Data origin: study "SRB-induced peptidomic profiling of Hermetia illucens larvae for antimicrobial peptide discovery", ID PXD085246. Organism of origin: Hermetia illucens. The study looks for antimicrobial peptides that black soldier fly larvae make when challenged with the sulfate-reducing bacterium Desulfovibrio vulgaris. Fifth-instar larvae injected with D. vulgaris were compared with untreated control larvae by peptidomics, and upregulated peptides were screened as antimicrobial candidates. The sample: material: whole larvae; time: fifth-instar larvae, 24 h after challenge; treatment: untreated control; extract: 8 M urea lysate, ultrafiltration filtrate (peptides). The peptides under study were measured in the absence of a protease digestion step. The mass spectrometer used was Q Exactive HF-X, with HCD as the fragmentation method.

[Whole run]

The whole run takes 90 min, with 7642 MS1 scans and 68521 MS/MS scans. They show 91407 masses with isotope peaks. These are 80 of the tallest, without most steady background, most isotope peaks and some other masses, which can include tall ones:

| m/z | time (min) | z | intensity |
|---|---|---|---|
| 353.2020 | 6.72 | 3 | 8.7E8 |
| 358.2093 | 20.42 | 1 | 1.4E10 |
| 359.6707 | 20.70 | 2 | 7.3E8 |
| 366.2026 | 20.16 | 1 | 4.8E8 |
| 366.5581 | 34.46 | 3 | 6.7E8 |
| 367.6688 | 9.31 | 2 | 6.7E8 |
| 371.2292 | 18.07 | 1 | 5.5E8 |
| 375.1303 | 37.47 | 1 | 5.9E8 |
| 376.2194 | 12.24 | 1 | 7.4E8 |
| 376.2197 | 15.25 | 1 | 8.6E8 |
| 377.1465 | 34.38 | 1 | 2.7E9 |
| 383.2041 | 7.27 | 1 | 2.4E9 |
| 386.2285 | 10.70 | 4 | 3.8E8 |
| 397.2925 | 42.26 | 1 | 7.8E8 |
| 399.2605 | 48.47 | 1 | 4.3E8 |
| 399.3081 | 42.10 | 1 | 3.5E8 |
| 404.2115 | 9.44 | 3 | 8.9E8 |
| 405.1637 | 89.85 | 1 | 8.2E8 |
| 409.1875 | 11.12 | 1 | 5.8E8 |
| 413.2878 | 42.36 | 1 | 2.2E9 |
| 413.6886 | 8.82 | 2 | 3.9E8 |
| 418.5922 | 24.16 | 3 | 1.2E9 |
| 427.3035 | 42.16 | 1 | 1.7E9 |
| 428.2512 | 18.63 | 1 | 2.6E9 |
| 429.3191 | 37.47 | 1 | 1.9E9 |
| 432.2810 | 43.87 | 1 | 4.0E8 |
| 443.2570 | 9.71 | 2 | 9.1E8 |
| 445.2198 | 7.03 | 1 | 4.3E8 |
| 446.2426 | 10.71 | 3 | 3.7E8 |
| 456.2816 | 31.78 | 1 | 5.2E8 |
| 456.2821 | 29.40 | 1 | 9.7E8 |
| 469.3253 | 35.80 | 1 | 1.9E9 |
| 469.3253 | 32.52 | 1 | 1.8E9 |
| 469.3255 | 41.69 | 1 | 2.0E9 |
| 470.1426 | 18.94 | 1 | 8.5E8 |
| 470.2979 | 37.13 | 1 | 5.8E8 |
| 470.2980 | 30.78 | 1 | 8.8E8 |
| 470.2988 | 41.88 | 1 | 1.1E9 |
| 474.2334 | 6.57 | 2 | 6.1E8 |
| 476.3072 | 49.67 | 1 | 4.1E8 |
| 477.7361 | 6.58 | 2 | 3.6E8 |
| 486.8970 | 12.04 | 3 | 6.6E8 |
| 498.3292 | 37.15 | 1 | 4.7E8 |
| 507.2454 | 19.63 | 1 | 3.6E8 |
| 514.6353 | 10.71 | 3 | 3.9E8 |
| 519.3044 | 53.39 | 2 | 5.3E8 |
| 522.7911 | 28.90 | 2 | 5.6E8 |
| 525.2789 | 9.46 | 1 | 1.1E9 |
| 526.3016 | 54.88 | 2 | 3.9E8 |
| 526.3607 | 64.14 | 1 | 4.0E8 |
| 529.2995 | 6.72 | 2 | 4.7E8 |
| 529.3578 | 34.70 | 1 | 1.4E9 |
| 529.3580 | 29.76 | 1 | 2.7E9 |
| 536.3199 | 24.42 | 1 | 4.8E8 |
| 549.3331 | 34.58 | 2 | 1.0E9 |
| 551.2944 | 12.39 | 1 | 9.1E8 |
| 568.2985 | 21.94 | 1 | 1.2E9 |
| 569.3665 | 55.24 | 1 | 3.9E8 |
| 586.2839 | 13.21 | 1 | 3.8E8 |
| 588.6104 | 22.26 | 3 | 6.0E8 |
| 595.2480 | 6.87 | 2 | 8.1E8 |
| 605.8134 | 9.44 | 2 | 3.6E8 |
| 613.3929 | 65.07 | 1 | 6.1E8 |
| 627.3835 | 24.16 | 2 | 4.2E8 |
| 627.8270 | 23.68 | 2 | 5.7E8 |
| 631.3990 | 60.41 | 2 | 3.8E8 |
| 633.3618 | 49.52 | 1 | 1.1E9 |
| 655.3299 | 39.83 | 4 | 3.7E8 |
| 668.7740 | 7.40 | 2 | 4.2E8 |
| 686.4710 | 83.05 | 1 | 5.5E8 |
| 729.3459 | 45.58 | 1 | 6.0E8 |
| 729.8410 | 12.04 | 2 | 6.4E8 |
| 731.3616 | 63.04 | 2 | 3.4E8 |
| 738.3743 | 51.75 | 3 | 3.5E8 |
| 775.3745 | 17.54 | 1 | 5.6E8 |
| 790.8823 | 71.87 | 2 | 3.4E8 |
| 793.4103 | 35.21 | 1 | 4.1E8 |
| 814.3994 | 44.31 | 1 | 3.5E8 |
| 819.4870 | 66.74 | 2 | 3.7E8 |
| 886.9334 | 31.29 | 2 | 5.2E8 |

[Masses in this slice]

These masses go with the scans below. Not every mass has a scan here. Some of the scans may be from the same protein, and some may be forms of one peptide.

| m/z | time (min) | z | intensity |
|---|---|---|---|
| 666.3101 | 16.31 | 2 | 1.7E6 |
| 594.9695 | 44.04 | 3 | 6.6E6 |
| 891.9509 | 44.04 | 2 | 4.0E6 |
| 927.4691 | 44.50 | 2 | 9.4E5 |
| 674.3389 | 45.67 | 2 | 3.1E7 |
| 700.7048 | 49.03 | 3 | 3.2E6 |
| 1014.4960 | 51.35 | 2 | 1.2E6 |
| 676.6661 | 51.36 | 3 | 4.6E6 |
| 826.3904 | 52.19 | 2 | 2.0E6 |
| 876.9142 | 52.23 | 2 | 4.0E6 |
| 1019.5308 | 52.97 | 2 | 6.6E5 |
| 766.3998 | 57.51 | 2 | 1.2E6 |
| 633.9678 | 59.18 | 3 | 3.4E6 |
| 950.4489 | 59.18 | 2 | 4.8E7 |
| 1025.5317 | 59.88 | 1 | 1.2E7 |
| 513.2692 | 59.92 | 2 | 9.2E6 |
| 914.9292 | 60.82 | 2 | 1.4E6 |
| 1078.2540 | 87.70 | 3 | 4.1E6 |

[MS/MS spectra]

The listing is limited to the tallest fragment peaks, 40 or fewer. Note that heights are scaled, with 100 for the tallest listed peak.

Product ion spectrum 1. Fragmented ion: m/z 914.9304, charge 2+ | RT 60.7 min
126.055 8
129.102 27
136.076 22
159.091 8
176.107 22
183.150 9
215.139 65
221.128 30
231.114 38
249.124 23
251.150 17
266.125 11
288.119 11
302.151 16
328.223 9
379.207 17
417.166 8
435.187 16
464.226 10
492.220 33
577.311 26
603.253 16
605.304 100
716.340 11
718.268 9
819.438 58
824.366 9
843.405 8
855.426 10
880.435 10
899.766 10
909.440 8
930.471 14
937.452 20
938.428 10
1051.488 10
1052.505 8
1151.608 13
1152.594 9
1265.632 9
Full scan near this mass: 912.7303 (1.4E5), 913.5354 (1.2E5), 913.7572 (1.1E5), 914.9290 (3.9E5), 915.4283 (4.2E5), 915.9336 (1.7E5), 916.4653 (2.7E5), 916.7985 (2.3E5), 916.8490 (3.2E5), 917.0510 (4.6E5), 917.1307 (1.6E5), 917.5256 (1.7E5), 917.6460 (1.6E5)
Possible peptides:
- FTADENGFQPEGAHLPV - fairly confident, 90%
Source protein: Uncharacterized protein (HERILL_LOCUS6162, A0A7R8ULQ9)
Fragment assignments:
- 605.304: int PEGAHL
- 215.139: y2
- 819.438: y8
- 231.114: b2-H2O
- 492.220: int PEGAH
- 221.128: a2
- 249.124: b2
- 379.207: int GAHL
- 302.151: b3-H2O
- 435.187: b4
- 930.471: y9-NH3
- 266.125: int GAH
- 288.119: int TAD
- 718.268: b7-NH3
- 328.223: y3
- 1265.632: y12

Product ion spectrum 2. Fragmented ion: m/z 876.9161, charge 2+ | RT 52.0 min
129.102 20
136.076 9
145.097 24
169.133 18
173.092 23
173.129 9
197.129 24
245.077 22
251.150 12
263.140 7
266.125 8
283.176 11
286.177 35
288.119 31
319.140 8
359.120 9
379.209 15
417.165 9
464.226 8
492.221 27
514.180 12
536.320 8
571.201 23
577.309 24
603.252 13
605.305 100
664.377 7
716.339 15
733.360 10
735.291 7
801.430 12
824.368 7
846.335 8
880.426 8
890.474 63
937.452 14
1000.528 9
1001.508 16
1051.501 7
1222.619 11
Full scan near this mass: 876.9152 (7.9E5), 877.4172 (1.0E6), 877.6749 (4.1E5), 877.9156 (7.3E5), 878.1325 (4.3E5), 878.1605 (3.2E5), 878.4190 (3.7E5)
Possible peptides:
- TADENGFQPEGAHLPVA - confident, 99%
Source protein: Uncharacterized protein (HERILL_LOCUS6162, A0A7R8ULQ9)
Fragment assignments:
- 605.305: int PEGAHL
- 890.474: y9
- 286.177: y3
- 288.119: b3
- 492.221: int PEGAH
- 197.129: int PV
- 145.097: a2
- 571.201: b6-NH3
- 173.092: b2
- 245.077: int DE
- 169.133: int PV-CO
- 1001.508: y10-NH3
- 379.209: int GAHL
- 251.150: int HL
- 514.180: b5-NH3
- 1222.619: y12
- 733.360: y14²⁺
- 359.120: int DEN
- 417.165: b4
- 1000.528: y10-H2O
- 536.320: y5
- 266.125: int GAH
- 319.140: int NGF
- 846.335: b8-NH3
- 664.377: y7
- 735.291: b7

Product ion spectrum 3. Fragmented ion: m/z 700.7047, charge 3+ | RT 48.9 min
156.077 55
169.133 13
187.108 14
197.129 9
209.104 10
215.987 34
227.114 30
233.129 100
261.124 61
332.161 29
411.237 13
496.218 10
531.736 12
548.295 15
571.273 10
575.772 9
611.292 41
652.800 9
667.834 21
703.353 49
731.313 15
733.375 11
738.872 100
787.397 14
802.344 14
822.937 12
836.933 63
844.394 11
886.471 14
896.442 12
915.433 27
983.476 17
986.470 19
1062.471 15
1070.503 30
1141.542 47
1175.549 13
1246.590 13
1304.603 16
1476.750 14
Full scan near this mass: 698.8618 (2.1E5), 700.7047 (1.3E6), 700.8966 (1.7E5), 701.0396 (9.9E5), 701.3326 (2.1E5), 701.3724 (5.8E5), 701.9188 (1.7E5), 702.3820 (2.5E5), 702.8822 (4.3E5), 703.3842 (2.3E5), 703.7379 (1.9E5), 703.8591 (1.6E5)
Possible peptides:
- AASYNAHAINHAIAAPVVAAAP - fairly confident, 90%
Source protein: Uncharacterized protein (HERILL_LOCUS5717, A0A7R8YRC1)
Fragment assignments:
- 738.872: b15²⁺
- 836.933: b17²⁺
- 703.353: b14²⁺
- 611.292: b12²⁺
- 667.834: b13²⁺
- 787.397: b16²⁺
- 187.108: y2
- 886.471: b18²⁺
- 575.772: b11²⁺

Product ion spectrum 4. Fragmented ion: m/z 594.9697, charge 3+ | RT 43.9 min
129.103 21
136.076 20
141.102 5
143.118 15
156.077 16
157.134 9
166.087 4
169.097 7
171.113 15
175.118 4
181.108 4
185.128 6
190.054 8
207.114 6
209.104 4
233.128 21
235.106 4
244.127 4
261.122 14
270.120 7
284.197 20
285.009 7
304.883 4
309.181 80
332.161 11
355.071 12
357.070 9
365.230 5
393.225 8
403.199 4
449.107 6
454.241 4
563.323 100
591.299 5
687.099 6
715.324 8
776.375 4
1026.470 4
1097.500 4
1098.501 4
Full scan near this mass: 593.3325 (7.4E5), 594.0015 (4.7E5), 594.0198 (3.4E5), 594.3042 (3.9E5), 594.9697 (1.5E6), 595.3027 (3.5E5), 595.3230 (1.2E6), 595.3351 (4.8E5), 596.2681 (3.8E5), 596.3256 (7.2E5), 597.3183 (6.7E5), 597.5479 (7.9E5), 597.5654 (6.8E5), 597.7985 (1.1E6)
Possible peptides:
- GIIAPYAASYNAHAINH - confident, 99%
Source protein: Uncharacterized protein (HERILL_LOCUS5717, A0A7R8YRC1)
Fragment assignments:
- 284.197: b3
- 136.076: imm(Y)
- 156.077: y1
- 171.113: b2
- 143.118: a2
- 332.161: int APY
- 393.225: int AHAI
- 270.120: y2
- 591.299: y5
- 1098.501: y10 M+1
- 403.199: int APYA
- 1026.470: y9
- 1097.500: y10
- 454.241: y4
- 776.375: y7

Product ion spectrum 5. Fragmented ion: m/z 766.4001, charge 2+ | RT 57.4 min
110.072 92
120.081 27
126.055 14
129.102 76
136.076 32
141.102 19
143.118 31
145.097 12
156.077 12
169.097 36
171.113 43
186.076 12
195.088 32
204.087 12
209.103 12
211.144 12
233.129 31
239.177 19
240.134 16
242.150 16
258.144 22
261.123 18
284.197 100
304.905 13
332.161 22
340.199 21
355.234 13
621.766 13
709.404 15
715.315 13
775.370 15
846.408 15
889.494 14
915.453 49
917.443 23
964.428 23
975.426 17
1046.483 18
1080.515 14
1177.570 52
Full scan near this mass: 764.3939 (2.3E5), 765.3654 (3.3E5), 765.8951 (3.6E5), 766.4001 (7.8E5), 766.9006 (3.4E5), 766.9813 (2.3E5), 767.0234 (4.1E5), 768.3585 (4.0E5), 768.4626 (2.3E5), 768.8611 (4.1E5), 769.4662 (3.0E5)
Compared with scan 4, the neutral mass is about 251.10 Da lighter. Shared peaks include scan 4's b2 and b3. Shifted by that mass: that scan's y5 to 340.199 (y3 here), y9 to 775.370 (y7 here), y10 to 846.408 (y8 here).
Possible peptides:
- GIIAPYAASYNAHAI - confident, 99%
Source protein: Uncharacterized protein (HERILL_LOCUS5717, A0A7R8YRC1)
Fragment assignments:
- 284.197: b3
- 110.072: imm(H)
- 1177.570: y11
- 171.113: b2
- 169.097: int AP
- 136.076: imm(Y)
- 233.129: int PY-CO
- 143.118: a2
- 917.443: y9
- 332.161: int APY
- 340.199: y3
- 141.102: int AP-CO
- 261.123: int PY
- 846.408: y8
- 775.370: y7
- 1080.515: y10
- 355.234: b4
- 209.103: int AH

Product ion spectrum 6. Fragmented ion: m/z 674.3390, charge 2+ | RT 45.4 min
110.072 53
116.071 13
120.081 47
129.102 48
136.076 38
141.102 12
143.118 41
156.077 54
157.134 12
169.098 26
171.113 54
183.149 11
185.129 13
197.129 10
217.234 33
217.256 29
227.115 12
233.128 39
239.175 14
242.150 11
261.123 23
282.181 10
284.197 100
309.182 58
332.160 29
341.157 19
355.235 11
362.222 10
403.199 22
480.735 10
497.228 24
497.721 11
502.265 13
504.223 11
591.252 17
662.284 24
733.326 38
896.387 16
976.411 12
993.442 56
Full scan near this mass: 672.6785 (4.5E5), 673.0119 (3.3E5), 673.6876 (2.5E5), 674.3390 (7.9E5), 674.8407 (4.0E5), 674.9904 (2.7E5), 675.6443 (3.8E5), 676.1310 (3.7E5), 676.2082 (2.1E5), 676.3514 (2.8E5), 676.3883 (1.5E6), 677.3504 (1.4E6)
Relative to scan 5, this peptide measures about 184.12 Da lighter. Recurring here: scan 5's b2, b3 and b4. Shifted by that mass: that scan's y3 to 156.077 (y1 here), y7 to 591.252 (y5 here), y8 to 662.284 (y6 here), y9 to 733.326 (y7 here), y10 to 896.387 (y8 here).
Possible peptides:
- GIIAPYAASYNAH - confident, 99%
Source protein: Uncharacterized protein (HERILL_LOCUS5717, A0A7R8YRC1)
Fragment assignments:
- 284.197: b3
- 993.442: y9
- 156.077: y1
- 171.113: b2
- 110.072: imm(H)
- 143.118: a2
- 233.128: int PY-CO
- 136.076: imm(Y)
- 733.326: y7
- 332.160: int APY
- 169.098: int AP
- 662.284: y6
- 497.228: y9²⁺
- 261.123: int PY
- 403.199: int APYA
- 341.157: y3
- 591.252: y5
- 896.387: y8
- 185.129: int IA
- 141.102: int AP-CO
- 976.411: y9-NH3
- 157.134: int IA-CO
- 227.115: y2
- 504.223: y4
- 355.235: b4
- 282.181: int IAP

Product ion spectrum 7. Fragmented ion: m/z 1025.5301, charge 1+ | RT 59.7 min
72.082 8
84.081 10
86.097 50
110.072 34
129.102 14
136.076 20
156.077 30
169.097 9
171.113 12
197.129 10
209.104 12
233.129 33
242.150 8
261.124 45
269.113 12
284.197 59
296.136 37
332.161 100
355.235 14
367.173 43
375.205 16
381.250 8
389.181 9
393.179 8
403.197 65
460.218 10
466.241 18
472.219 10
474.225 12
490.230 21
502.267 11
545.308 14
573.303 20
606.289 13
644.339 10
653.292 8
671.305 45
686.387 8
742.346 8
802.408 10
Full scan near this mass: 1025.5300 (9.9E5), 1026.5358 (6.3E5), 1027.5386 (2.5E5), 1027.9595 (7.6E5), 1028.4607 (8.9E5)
Against scan 6, this peptide measures about 322.14 Da lighter. Recurring here: scan 6's b2, b3 and b4. Shifted by that mass: that scan's y5 to 269.113 (y2 here), y9 to 671.305 (y6 here).
Possible peptides:
- GIIAPYAASY - confident, 99%
Source protein: Uncharacterized protein (HERILL_LOCUS5717, A0A7R8YRC1)
Fragment assignments:
- 332.161: int APY
- 403.197: int APYA
- 284.197: b3
- 86.097: imm(L/I)
- 671.305: y6
- 490.230: int PYAAS
- 136.076: imm(Y)
- 355.235: b4
- 269.113: y2
- 171.113: b2
- 686.387: b7
- 393.179: y4-H2O
- 653.292: y6-H2O
- 742.346: y7

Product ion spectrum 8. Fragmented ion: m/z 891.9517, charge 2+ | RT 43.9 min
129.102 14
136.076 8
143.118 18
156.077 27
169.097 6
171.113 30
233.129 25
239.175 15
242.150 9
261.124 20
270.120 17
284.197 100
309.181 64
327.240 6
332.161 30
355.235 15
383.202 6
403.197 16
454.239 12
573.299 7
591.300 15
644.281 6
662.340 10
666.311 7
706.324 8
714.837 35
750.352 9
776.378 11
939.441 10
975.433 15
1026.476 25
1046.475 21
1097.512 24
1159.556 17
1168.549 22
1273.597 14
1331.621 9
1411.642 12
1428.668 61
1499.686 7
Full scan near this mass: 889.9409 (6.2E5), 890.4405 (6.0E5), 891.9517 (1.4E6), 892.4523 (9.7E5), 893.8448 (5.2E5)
Same neutral mass as scan 4, at another charge and at about the same time. Recurring here: that scan's b3, y1, y2, y4, y5, y7, y9 and y10.
Possible peptides:
- GIIAPYAASYNAHAINH - confident, 99%
Source protein: Uncharacterized protein (HERILL_LOCUS5717, A0A7R8YRC1)
Fragment assignments:
- 284.197: b3
- 1428.668: y13
- 714.837: y13²⁺
- 171.113: b2
- 332.161: int APY
- 156.077: y1
- 233.129: int PY-CO
- 1026.476: y9
- 1097.512: y10
- 1168.549: y11
- 261.124: int PY
- 143.118: a2
- 270.120: y2
- 403.197: int APYA
- 355.235: b4
- 591.300: y5
- 1411.642: y13-NH3
- 454.239: y4
- 776.378: y7
- 939.441: y8
- 662.340: y6
- 750.352: y14²⁺
- 1331.621: y12
- 136.076: imm(Y)
- 706.324: y13-NH3²⁺
- 666.311: y12²⁺
- 327.240: a4
- 383.202: y3
- 169.097: int AP

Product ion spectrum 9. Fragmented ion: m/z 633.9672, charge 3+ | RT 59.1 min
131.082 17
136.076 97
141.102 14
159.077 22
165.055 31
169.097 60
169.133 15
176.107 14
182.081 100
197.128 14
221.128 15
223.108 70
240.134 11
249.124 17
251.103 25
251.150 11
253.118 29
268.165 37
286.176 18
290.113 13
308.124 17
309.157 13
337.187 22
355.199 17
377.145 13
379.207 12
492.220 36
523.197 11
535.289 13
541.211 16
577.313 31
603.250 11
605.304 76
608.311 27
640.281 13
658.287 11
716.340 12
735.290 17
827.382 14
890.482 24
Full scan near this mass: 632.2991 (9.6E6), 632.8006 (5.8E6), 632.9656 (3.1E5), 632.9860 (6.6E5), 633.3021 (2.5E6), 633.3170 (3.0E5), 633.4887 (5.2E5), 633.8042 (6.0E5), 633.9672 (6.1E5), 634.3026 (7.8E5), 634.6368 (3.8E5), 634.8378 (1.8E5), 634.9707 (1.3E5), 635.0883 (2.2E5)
Against scan 1, the neutral mass is about 71.03 Da heavier. Recurring here: that scan's b2. Shifted by that mass: scan 1's y2 to 286.176 (y3 here), y8 to 890.482 (y9 here).
Possible peptides:
- FTADENGFQPEGAHLPVA - tentative, 60%
Source protein: Uncharacterized protein (HERILL_LOCUS6162, A0A7R8ULQ9), if the peptide is right
Fragment assignments:
- 268.165: y3-H2O
- 890.482: y9
- 286.176: y3
- 735.290: b7
- 249.124: b2
- 221.128: a2

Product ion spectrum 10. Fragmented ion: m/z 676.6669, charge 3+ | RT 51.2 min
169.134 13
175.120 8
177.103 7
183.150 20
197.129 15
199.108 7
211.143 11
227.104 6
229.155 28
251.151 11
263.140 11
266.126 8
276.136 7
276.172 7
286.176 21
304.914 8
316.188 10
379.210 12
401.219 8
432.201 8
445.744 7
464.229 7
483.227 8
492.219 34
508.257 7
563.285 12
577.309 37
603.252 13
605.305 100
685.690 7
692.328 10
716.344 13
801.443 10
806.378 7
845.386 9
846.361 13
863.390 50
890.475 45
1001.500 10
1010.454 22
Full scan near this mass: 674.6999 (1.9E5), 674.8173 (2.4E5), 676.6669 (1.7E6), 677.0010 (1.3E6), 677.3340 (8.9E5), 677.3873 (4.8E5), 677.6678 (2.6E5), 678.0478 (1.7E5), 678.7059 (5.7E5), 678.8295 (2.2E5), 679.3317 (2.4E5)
Relative to scan 2, the neutral mass is about 275.16 Da heavier. Recurring here: scan 2's y3 and y9. Moved by the same mass: that scan's b3 to 563.285 (b5 here), b4 to 692.328 (b6 here), b7 to 1010.454 (b9 here).
Possible peptides:
- KFTADENGFQPEGAHLPVA - fairly confident, 90%
Source protein: Uncharacterized protein (HERILL_LOCUS6162, A0A7R8ULQ9)
Fragment assignments:
- 605.305: int PEGAHL
- 863.390: b8
- 890.475: y9
- 492.219: int PEGAH
- 1010.454: b9
- 286.176: y3
- 846.361: b8-NH3
- 379.210: int GAHL
- 563.285: b5
- 692.328: b6
- 1001.500: y10-NH3
- 845.386: b8-H2O
- 266.126: int GAH
- 432.201: b8²⁺
- 445.744: y9²⁺
- 806.378: b7
- 276.172: b2

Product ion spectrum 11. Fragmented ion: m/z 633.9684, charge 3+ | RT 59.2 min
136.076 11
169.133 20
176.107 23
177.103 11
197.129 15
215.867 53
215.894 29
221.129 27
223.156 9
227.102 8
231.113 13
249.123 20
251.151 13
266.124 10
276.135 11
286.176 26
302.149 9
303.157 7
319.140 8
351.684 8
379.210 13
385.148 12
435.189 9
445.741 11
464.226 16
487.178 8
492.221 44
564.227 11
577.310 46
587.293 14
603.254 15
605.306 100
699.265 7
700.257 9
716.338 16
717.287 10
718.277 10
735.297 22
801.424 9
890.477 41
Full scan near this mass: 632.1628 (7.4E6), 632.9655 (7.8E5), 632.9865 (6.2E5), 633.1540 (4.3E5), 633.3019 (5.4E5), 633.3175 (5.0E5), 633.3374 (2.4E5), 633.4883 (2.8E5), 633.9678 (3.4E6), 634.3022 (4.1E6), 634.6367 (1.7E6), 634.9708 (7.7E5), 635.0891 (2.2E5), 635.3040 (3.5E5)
Against scan 1, the neutral mass is about 71.04 Da heavier. The peaks in common include scan 1's b2 and b4. Shifted by that mass: scan 1's y2 to 286.176 (y3 here), y8 to 890.477 (y9 here).
Possible peptides:
- FTADENGFQPEGAHLPVA - fairly confident, 90%
Source protein: Uncharacterized protein (HERILL_LOCUS6162, A0A7R8ULQ9)
Fragment assignments:
- 605.306: int PEGAHL
- 492.221: int PEGAH
- 890.477: y9
- 221.129: a2
- 286.176: y3
- 735.297: b7
- 249.123: b2
- 379.210: int GAHL
- 231.113: b2-H2O
- 445.741: y9²⁺
- 564.227: b5
- 718.277: b7-NH3
- 717.287: b7-H2O
- 266.124: int GAH
- 435.189: b4
- 302.149: b3-H2O
- 319.140: int NGF

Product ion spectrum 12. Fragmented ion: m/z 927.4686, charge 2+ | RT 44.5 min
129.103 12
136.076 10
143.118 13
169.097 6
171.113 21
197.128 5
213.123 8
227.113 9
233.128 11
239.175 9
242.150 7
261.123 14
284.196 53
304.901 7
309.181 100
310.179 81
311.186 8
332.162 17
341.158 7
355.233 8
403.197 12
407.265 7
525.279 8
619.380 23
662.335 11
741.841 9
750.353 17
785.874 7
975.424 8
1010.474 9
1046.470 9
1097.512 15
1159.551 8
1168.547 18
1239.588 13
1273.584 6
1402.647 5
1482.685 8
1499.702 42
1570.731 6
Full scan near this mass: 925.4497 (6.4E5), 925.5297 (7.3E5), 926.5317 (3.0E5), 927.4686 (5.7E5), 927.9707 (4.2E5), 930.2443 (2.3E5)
Compared with scan 8, the neutral mass is about 71.03 Da heavier. The peaks in common include scan 8's b2, b3 and b4. Moved by the same mass: scan 8's y1 to 227.113 (y2 here), y2 to 341.158 (y3 here), y4 to 525.279 (y5 here), y5 to 662.335 (y6 here), y8 to 1010.474 (y9 here).
Possible peptides:
- GIIAPYAASYNAHAINHA - confident, 99%
Source protein: Uncharacterized protein (HERILL_LOCUS5717, A0A7R8YRC1)
Fragment assignments:
- 284.196: b3
- 1499.702: y14
- 171.113: b2
- 1168.547: y11
- 332.162: int APY
- 750.353: y14²⁺
- 1097.512: y10
- 261.123: int PY
- 143.118: a2
- 1239.588: y12
- 403.197: int APYA
- 662.335: y6
- 233.128: int PY-CO
- 136.076: imm(Y)
- 227.113: y2
- 741.841: y14-NH3²⁺
- 1010.474: y9
- 355.233: b4
- 1482.685: y14-NH3
- 525.279: y5
- 785.874: y15²⁺
- 341.158: y3
- 1570.731: y15
- 169.097: int AP
- 1402.647: y13

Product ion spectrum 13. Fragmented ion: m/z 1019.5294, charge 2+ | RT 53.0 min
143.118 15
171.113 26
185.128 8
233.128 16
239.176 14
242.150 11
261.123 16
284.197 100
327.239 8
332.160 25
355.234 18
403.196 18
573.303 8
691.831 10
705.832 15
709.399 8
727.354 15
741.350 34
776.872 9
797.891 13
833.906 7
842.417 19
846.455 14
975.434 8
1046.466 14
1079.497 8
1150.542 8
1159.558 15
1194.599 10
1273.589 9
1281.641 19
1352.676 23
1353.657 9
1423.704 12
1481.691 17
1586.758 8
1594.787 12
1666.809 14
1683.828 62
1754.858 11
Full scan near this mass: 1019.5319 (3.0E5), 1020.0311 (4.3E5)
Relative to scan 12, this peptide measures about 184.12 Da heavier. Shared peaks include scan 12's b2, b3 and b4. Shifted by that mass: scan 12's y5 to 709.399 (y7 here), y6 to 846.455 (y8 here), y9 to 1194.599 (y11 here), y10 to 1281.641 (y12 here), y11 to 1352.676 (y13 here).
Possible peptides:
- GIIAPYAASYNAHAINHAIA - confident, 99%
Source protein: Uncharacterized protein (HERILL_LOCUS5717, A0A7R8YRC1)
Fragment assignments:
- 284.197: b3
- 1683.828: y16
- 171.113: b2
- 332.160: int APY
- 1352.676: y13
- 1281.641: y12
- 842.417: y16²⁺
- 403.196: int APYA
- 355.234: b4
- 261.123: int PY
- 233.128: int PY-CO
- 143.118: a2
- 1666.809: y16-NH3
- 846.455: y8
- 1423.704: y14
- 1754.858: y17
- 1194.599: y11
- 327.239: a4
- 709.399: y7
- 185.128: y2-H2O
- 1586.758: y15
- 833.906: y16-NH3²⁺

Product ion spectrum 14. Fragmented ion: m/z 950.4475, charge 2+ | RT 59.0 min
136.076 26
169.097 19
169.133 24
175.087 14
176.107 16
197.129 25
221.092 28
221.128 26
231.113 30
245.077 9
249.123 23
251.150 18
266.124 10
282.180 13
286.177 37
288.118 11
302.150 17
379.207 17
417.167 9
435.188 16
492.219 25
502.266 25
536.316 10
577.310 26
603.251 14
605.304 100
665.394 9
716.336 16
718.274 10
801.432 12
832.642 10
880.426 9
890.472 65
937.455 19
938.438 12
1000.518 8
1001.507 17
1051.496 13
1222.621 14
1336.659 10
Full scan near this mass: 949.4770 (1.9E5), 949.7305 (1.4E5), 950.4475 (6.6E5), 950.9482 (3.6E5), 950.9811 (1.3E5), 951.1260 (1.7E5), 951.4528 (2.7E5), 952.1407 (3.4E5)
Same neutral mass as scan 11, in a different charge state and at about the same time. The peaks in common include that scan's b2, b4, y3 and y9.
Possible peptides:
- FTADENGFQPEGAHLPVA - fairly confident, 90%
Source protein: Uncharacterized protein (HERILL_LOCUS6162, A0A7R8ULQ9)
Fragment assignments:
- 605.304: int PEGAHL
- 890.472: y9
- 286.177: y3
- 231.113: b2-H2O
- 221.128: a2
- 492.219: int PEGAH
- 249.123: b2
- 1001.507: y10-NH3
- 302.150: b3-H2O
- 379.207: int GAHL
- 435.188: b4
- 1222.621: y12
- 288.118: int TAD
- 536.316: y5
- 266.124: int GAH
- 718.274: b7-NH3
- 1336.659: y13
- 1000.518: y10-H2O

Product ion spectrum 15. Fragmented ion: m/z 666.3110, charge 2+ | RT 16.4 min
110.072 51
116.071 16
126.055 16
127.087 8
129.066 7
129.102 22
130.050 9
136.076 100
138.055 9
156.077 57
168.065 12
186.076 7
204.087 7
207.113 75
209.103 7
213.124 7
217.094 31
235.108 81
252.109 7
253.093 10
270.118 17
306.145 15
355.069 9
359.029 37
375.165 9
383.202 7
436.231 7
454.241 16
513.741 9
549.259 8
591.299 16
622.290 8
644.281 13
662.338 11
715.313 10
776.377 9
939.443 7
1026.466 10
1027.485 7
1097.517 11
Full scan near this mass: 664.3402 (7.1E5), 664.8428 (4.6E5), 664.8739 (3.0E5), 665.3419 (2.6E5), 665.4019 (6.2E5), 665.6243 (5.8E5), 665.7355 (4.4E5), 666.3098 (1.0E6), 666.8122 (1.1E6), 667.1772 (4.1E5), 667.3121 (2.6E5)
Compared with scan 4, this peptide measures about 451.28 Da lighter. Recurring here: scan 4's y1, y2, y4, y5, y7, y9 and y10.
Possible peptides:
- YAASYNAHAINH - confident, 99%
Source protein: Uncharacterized protein (HERILL_LOCUS5717, A0A7R8YRC1)
Fragment assignments:
- 136.076: imm(Y)
- 235.108: b2
- 207.113: a2
- 156.077: y1
- 110.072: imm(H)
- 217.094: b2-H2O
- 270.118: y2
- 591.299: y5
- 454.241: y4
- 306.145: b3
- 1097.517: y10
- 662.338: y6
- 1026.466: y9
- 253.093: y2-NH3
- 776.377: y7
- 375.165: b4-H2O
- 513.741: y9²⁺
- 549.259: y10²⁺
- 939.443: y8
- 436.231: y4-H2O
- 383.202: y3
- 252.109: y2-H2O
- 209.103: int AH

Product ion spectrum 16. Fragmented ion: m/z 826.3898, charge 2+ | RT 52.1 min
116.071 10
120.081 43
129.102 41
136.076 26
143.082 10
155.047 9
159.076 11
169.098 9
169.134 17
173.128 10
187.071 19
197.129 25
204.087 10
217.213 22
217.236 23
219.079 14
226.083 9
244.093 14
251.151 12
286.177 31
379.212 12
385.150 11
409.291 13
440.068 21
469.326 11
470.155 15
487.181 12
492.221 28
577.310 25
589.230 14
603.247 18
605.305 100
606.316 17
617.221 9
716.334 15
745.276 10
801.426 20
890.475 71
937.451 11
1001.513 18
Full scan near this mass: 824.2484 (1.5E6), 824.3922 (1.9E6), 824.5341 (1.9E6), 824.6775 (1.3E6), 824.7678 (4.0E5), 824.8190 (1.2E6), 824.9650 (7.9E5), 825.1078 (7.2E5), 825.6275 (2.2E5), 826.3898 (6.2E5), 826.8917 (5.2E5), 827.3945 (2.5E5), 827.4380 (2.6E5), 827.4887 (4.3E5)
Relative to scan 2, this peptide measures about 101.05 Da lighter. Recurring here: scan 2's y3 and y9. Moved by the same mass: that scan's b3 to 187.071 (b2 here).
Possible peptides:
- ADENGFQPEGAHLPVA - fairly confident, 90%
Source protein: Uncharacterized protein (HERILL_LOCUS6162, A0A7R8ULQ9)
Fragment assignments:
- 605.305: int PEGAHL
- 890.475: y9
- 120.081: imm(F)
- 286.177: y3
- 492.221: int PEGAH
- 187.071: b2
- 1001.513: y10-NH3
- 470.155: b5-NH3
- 487.181: b5
- 159.076: a2
- 745.276: b7-NH3
- 617.221: b6-NH3

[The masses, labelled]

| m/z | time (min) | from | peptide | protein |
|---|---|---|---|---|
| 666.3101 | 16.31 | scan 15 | YAASYNAHAINH | Uncharacterized protein (A0A7R8YRC1) |
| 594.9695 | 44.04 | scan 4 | GIIAPYAASYNAHAINH | Uncharacterized protein (A0A7R8YRC1) |
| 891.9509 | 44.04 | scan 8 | GIIAPYAASYNAHAINH | Uncharacterized protein (A0A7R8YRC1) |
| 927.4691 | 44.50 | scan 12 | GIIAPYAASYNAHAINHA | Uncharacterized protein (A0A7R8YRC1) |
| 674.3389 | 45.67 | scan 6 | GIIAPYAASYNAH | Uncharacterized protein (A0A7R8YRC1) |
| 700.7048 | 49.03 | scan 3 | AASYNAHAINHAIAAPVVAAAP | Uncharacterized protein (A0A7R8YRC1) |
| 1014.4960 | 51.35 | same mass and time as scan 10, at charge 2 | KFTADENGFQPEGAHLPVA | Uncharacterized protein (A0A7R8ULQ9) |
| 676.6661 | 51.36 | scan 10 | KFTADENGFQPEGAHLPVA | Uncharacterized protein (A0A7R8ULQ9) |
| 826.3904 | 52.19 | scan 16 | ADENGFQPEGAHLPVA | Uncharacterized protein (A0A7R8ULQ9) |
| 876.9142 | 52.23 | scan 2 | TADENGFQPEGAHLPVA | Uncharacterized protein (A0A7R8ULQ9) |
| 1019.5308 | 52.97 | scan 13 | GIIAPYAASYNAHAINHAIA | Uncharacterized protein (A0A7R8YRC1) |
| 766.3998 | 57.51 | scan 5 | GIIAPYAASYNAHAI | Uncharacterized protein (A0A7R8YRC1) |
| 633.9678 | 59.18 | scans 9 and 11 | FTADENGFQPEGAHLPVA | Uncharacterized protein (A0A7R8ULQ9) |
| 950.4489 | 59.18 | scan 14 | FTADENGFQPEGAHLPVA | Uncharacterized protein (A0A7R8ULQ9) |
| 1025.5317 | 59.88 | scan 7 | GIIAPYAASY | Uncharacterized protein (A0A7R8YRC1) |
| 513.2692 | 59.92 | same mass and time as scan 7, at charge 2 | GIIAPYAASY | Uncharacterized protein (A0A7R8YRC1) |
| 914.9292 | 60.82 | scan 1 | FTADENGFQPEGAHLPV | Uncharacterized protein (A0A7R8ULQ9) |
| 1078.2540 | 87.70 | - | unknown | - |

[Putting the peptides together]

- Scans 1, 2, 10, 11, 14 and 16: 5 peptides of Uncharacterized protein (HERILL_LOCUS6162, A0A7R8ULQ9). These scans cover residues 87-105 of its 105 residues. Scan 9 may belong here too.
- Scans 3, 4, 5, 6, 7, 8, 12, 13 and 15: 8 peptides of Uncharacterized protein (HERILL_LOCUS5717, A0A7R8YRC1). These scans cover residues 20-47 of its 89 residues.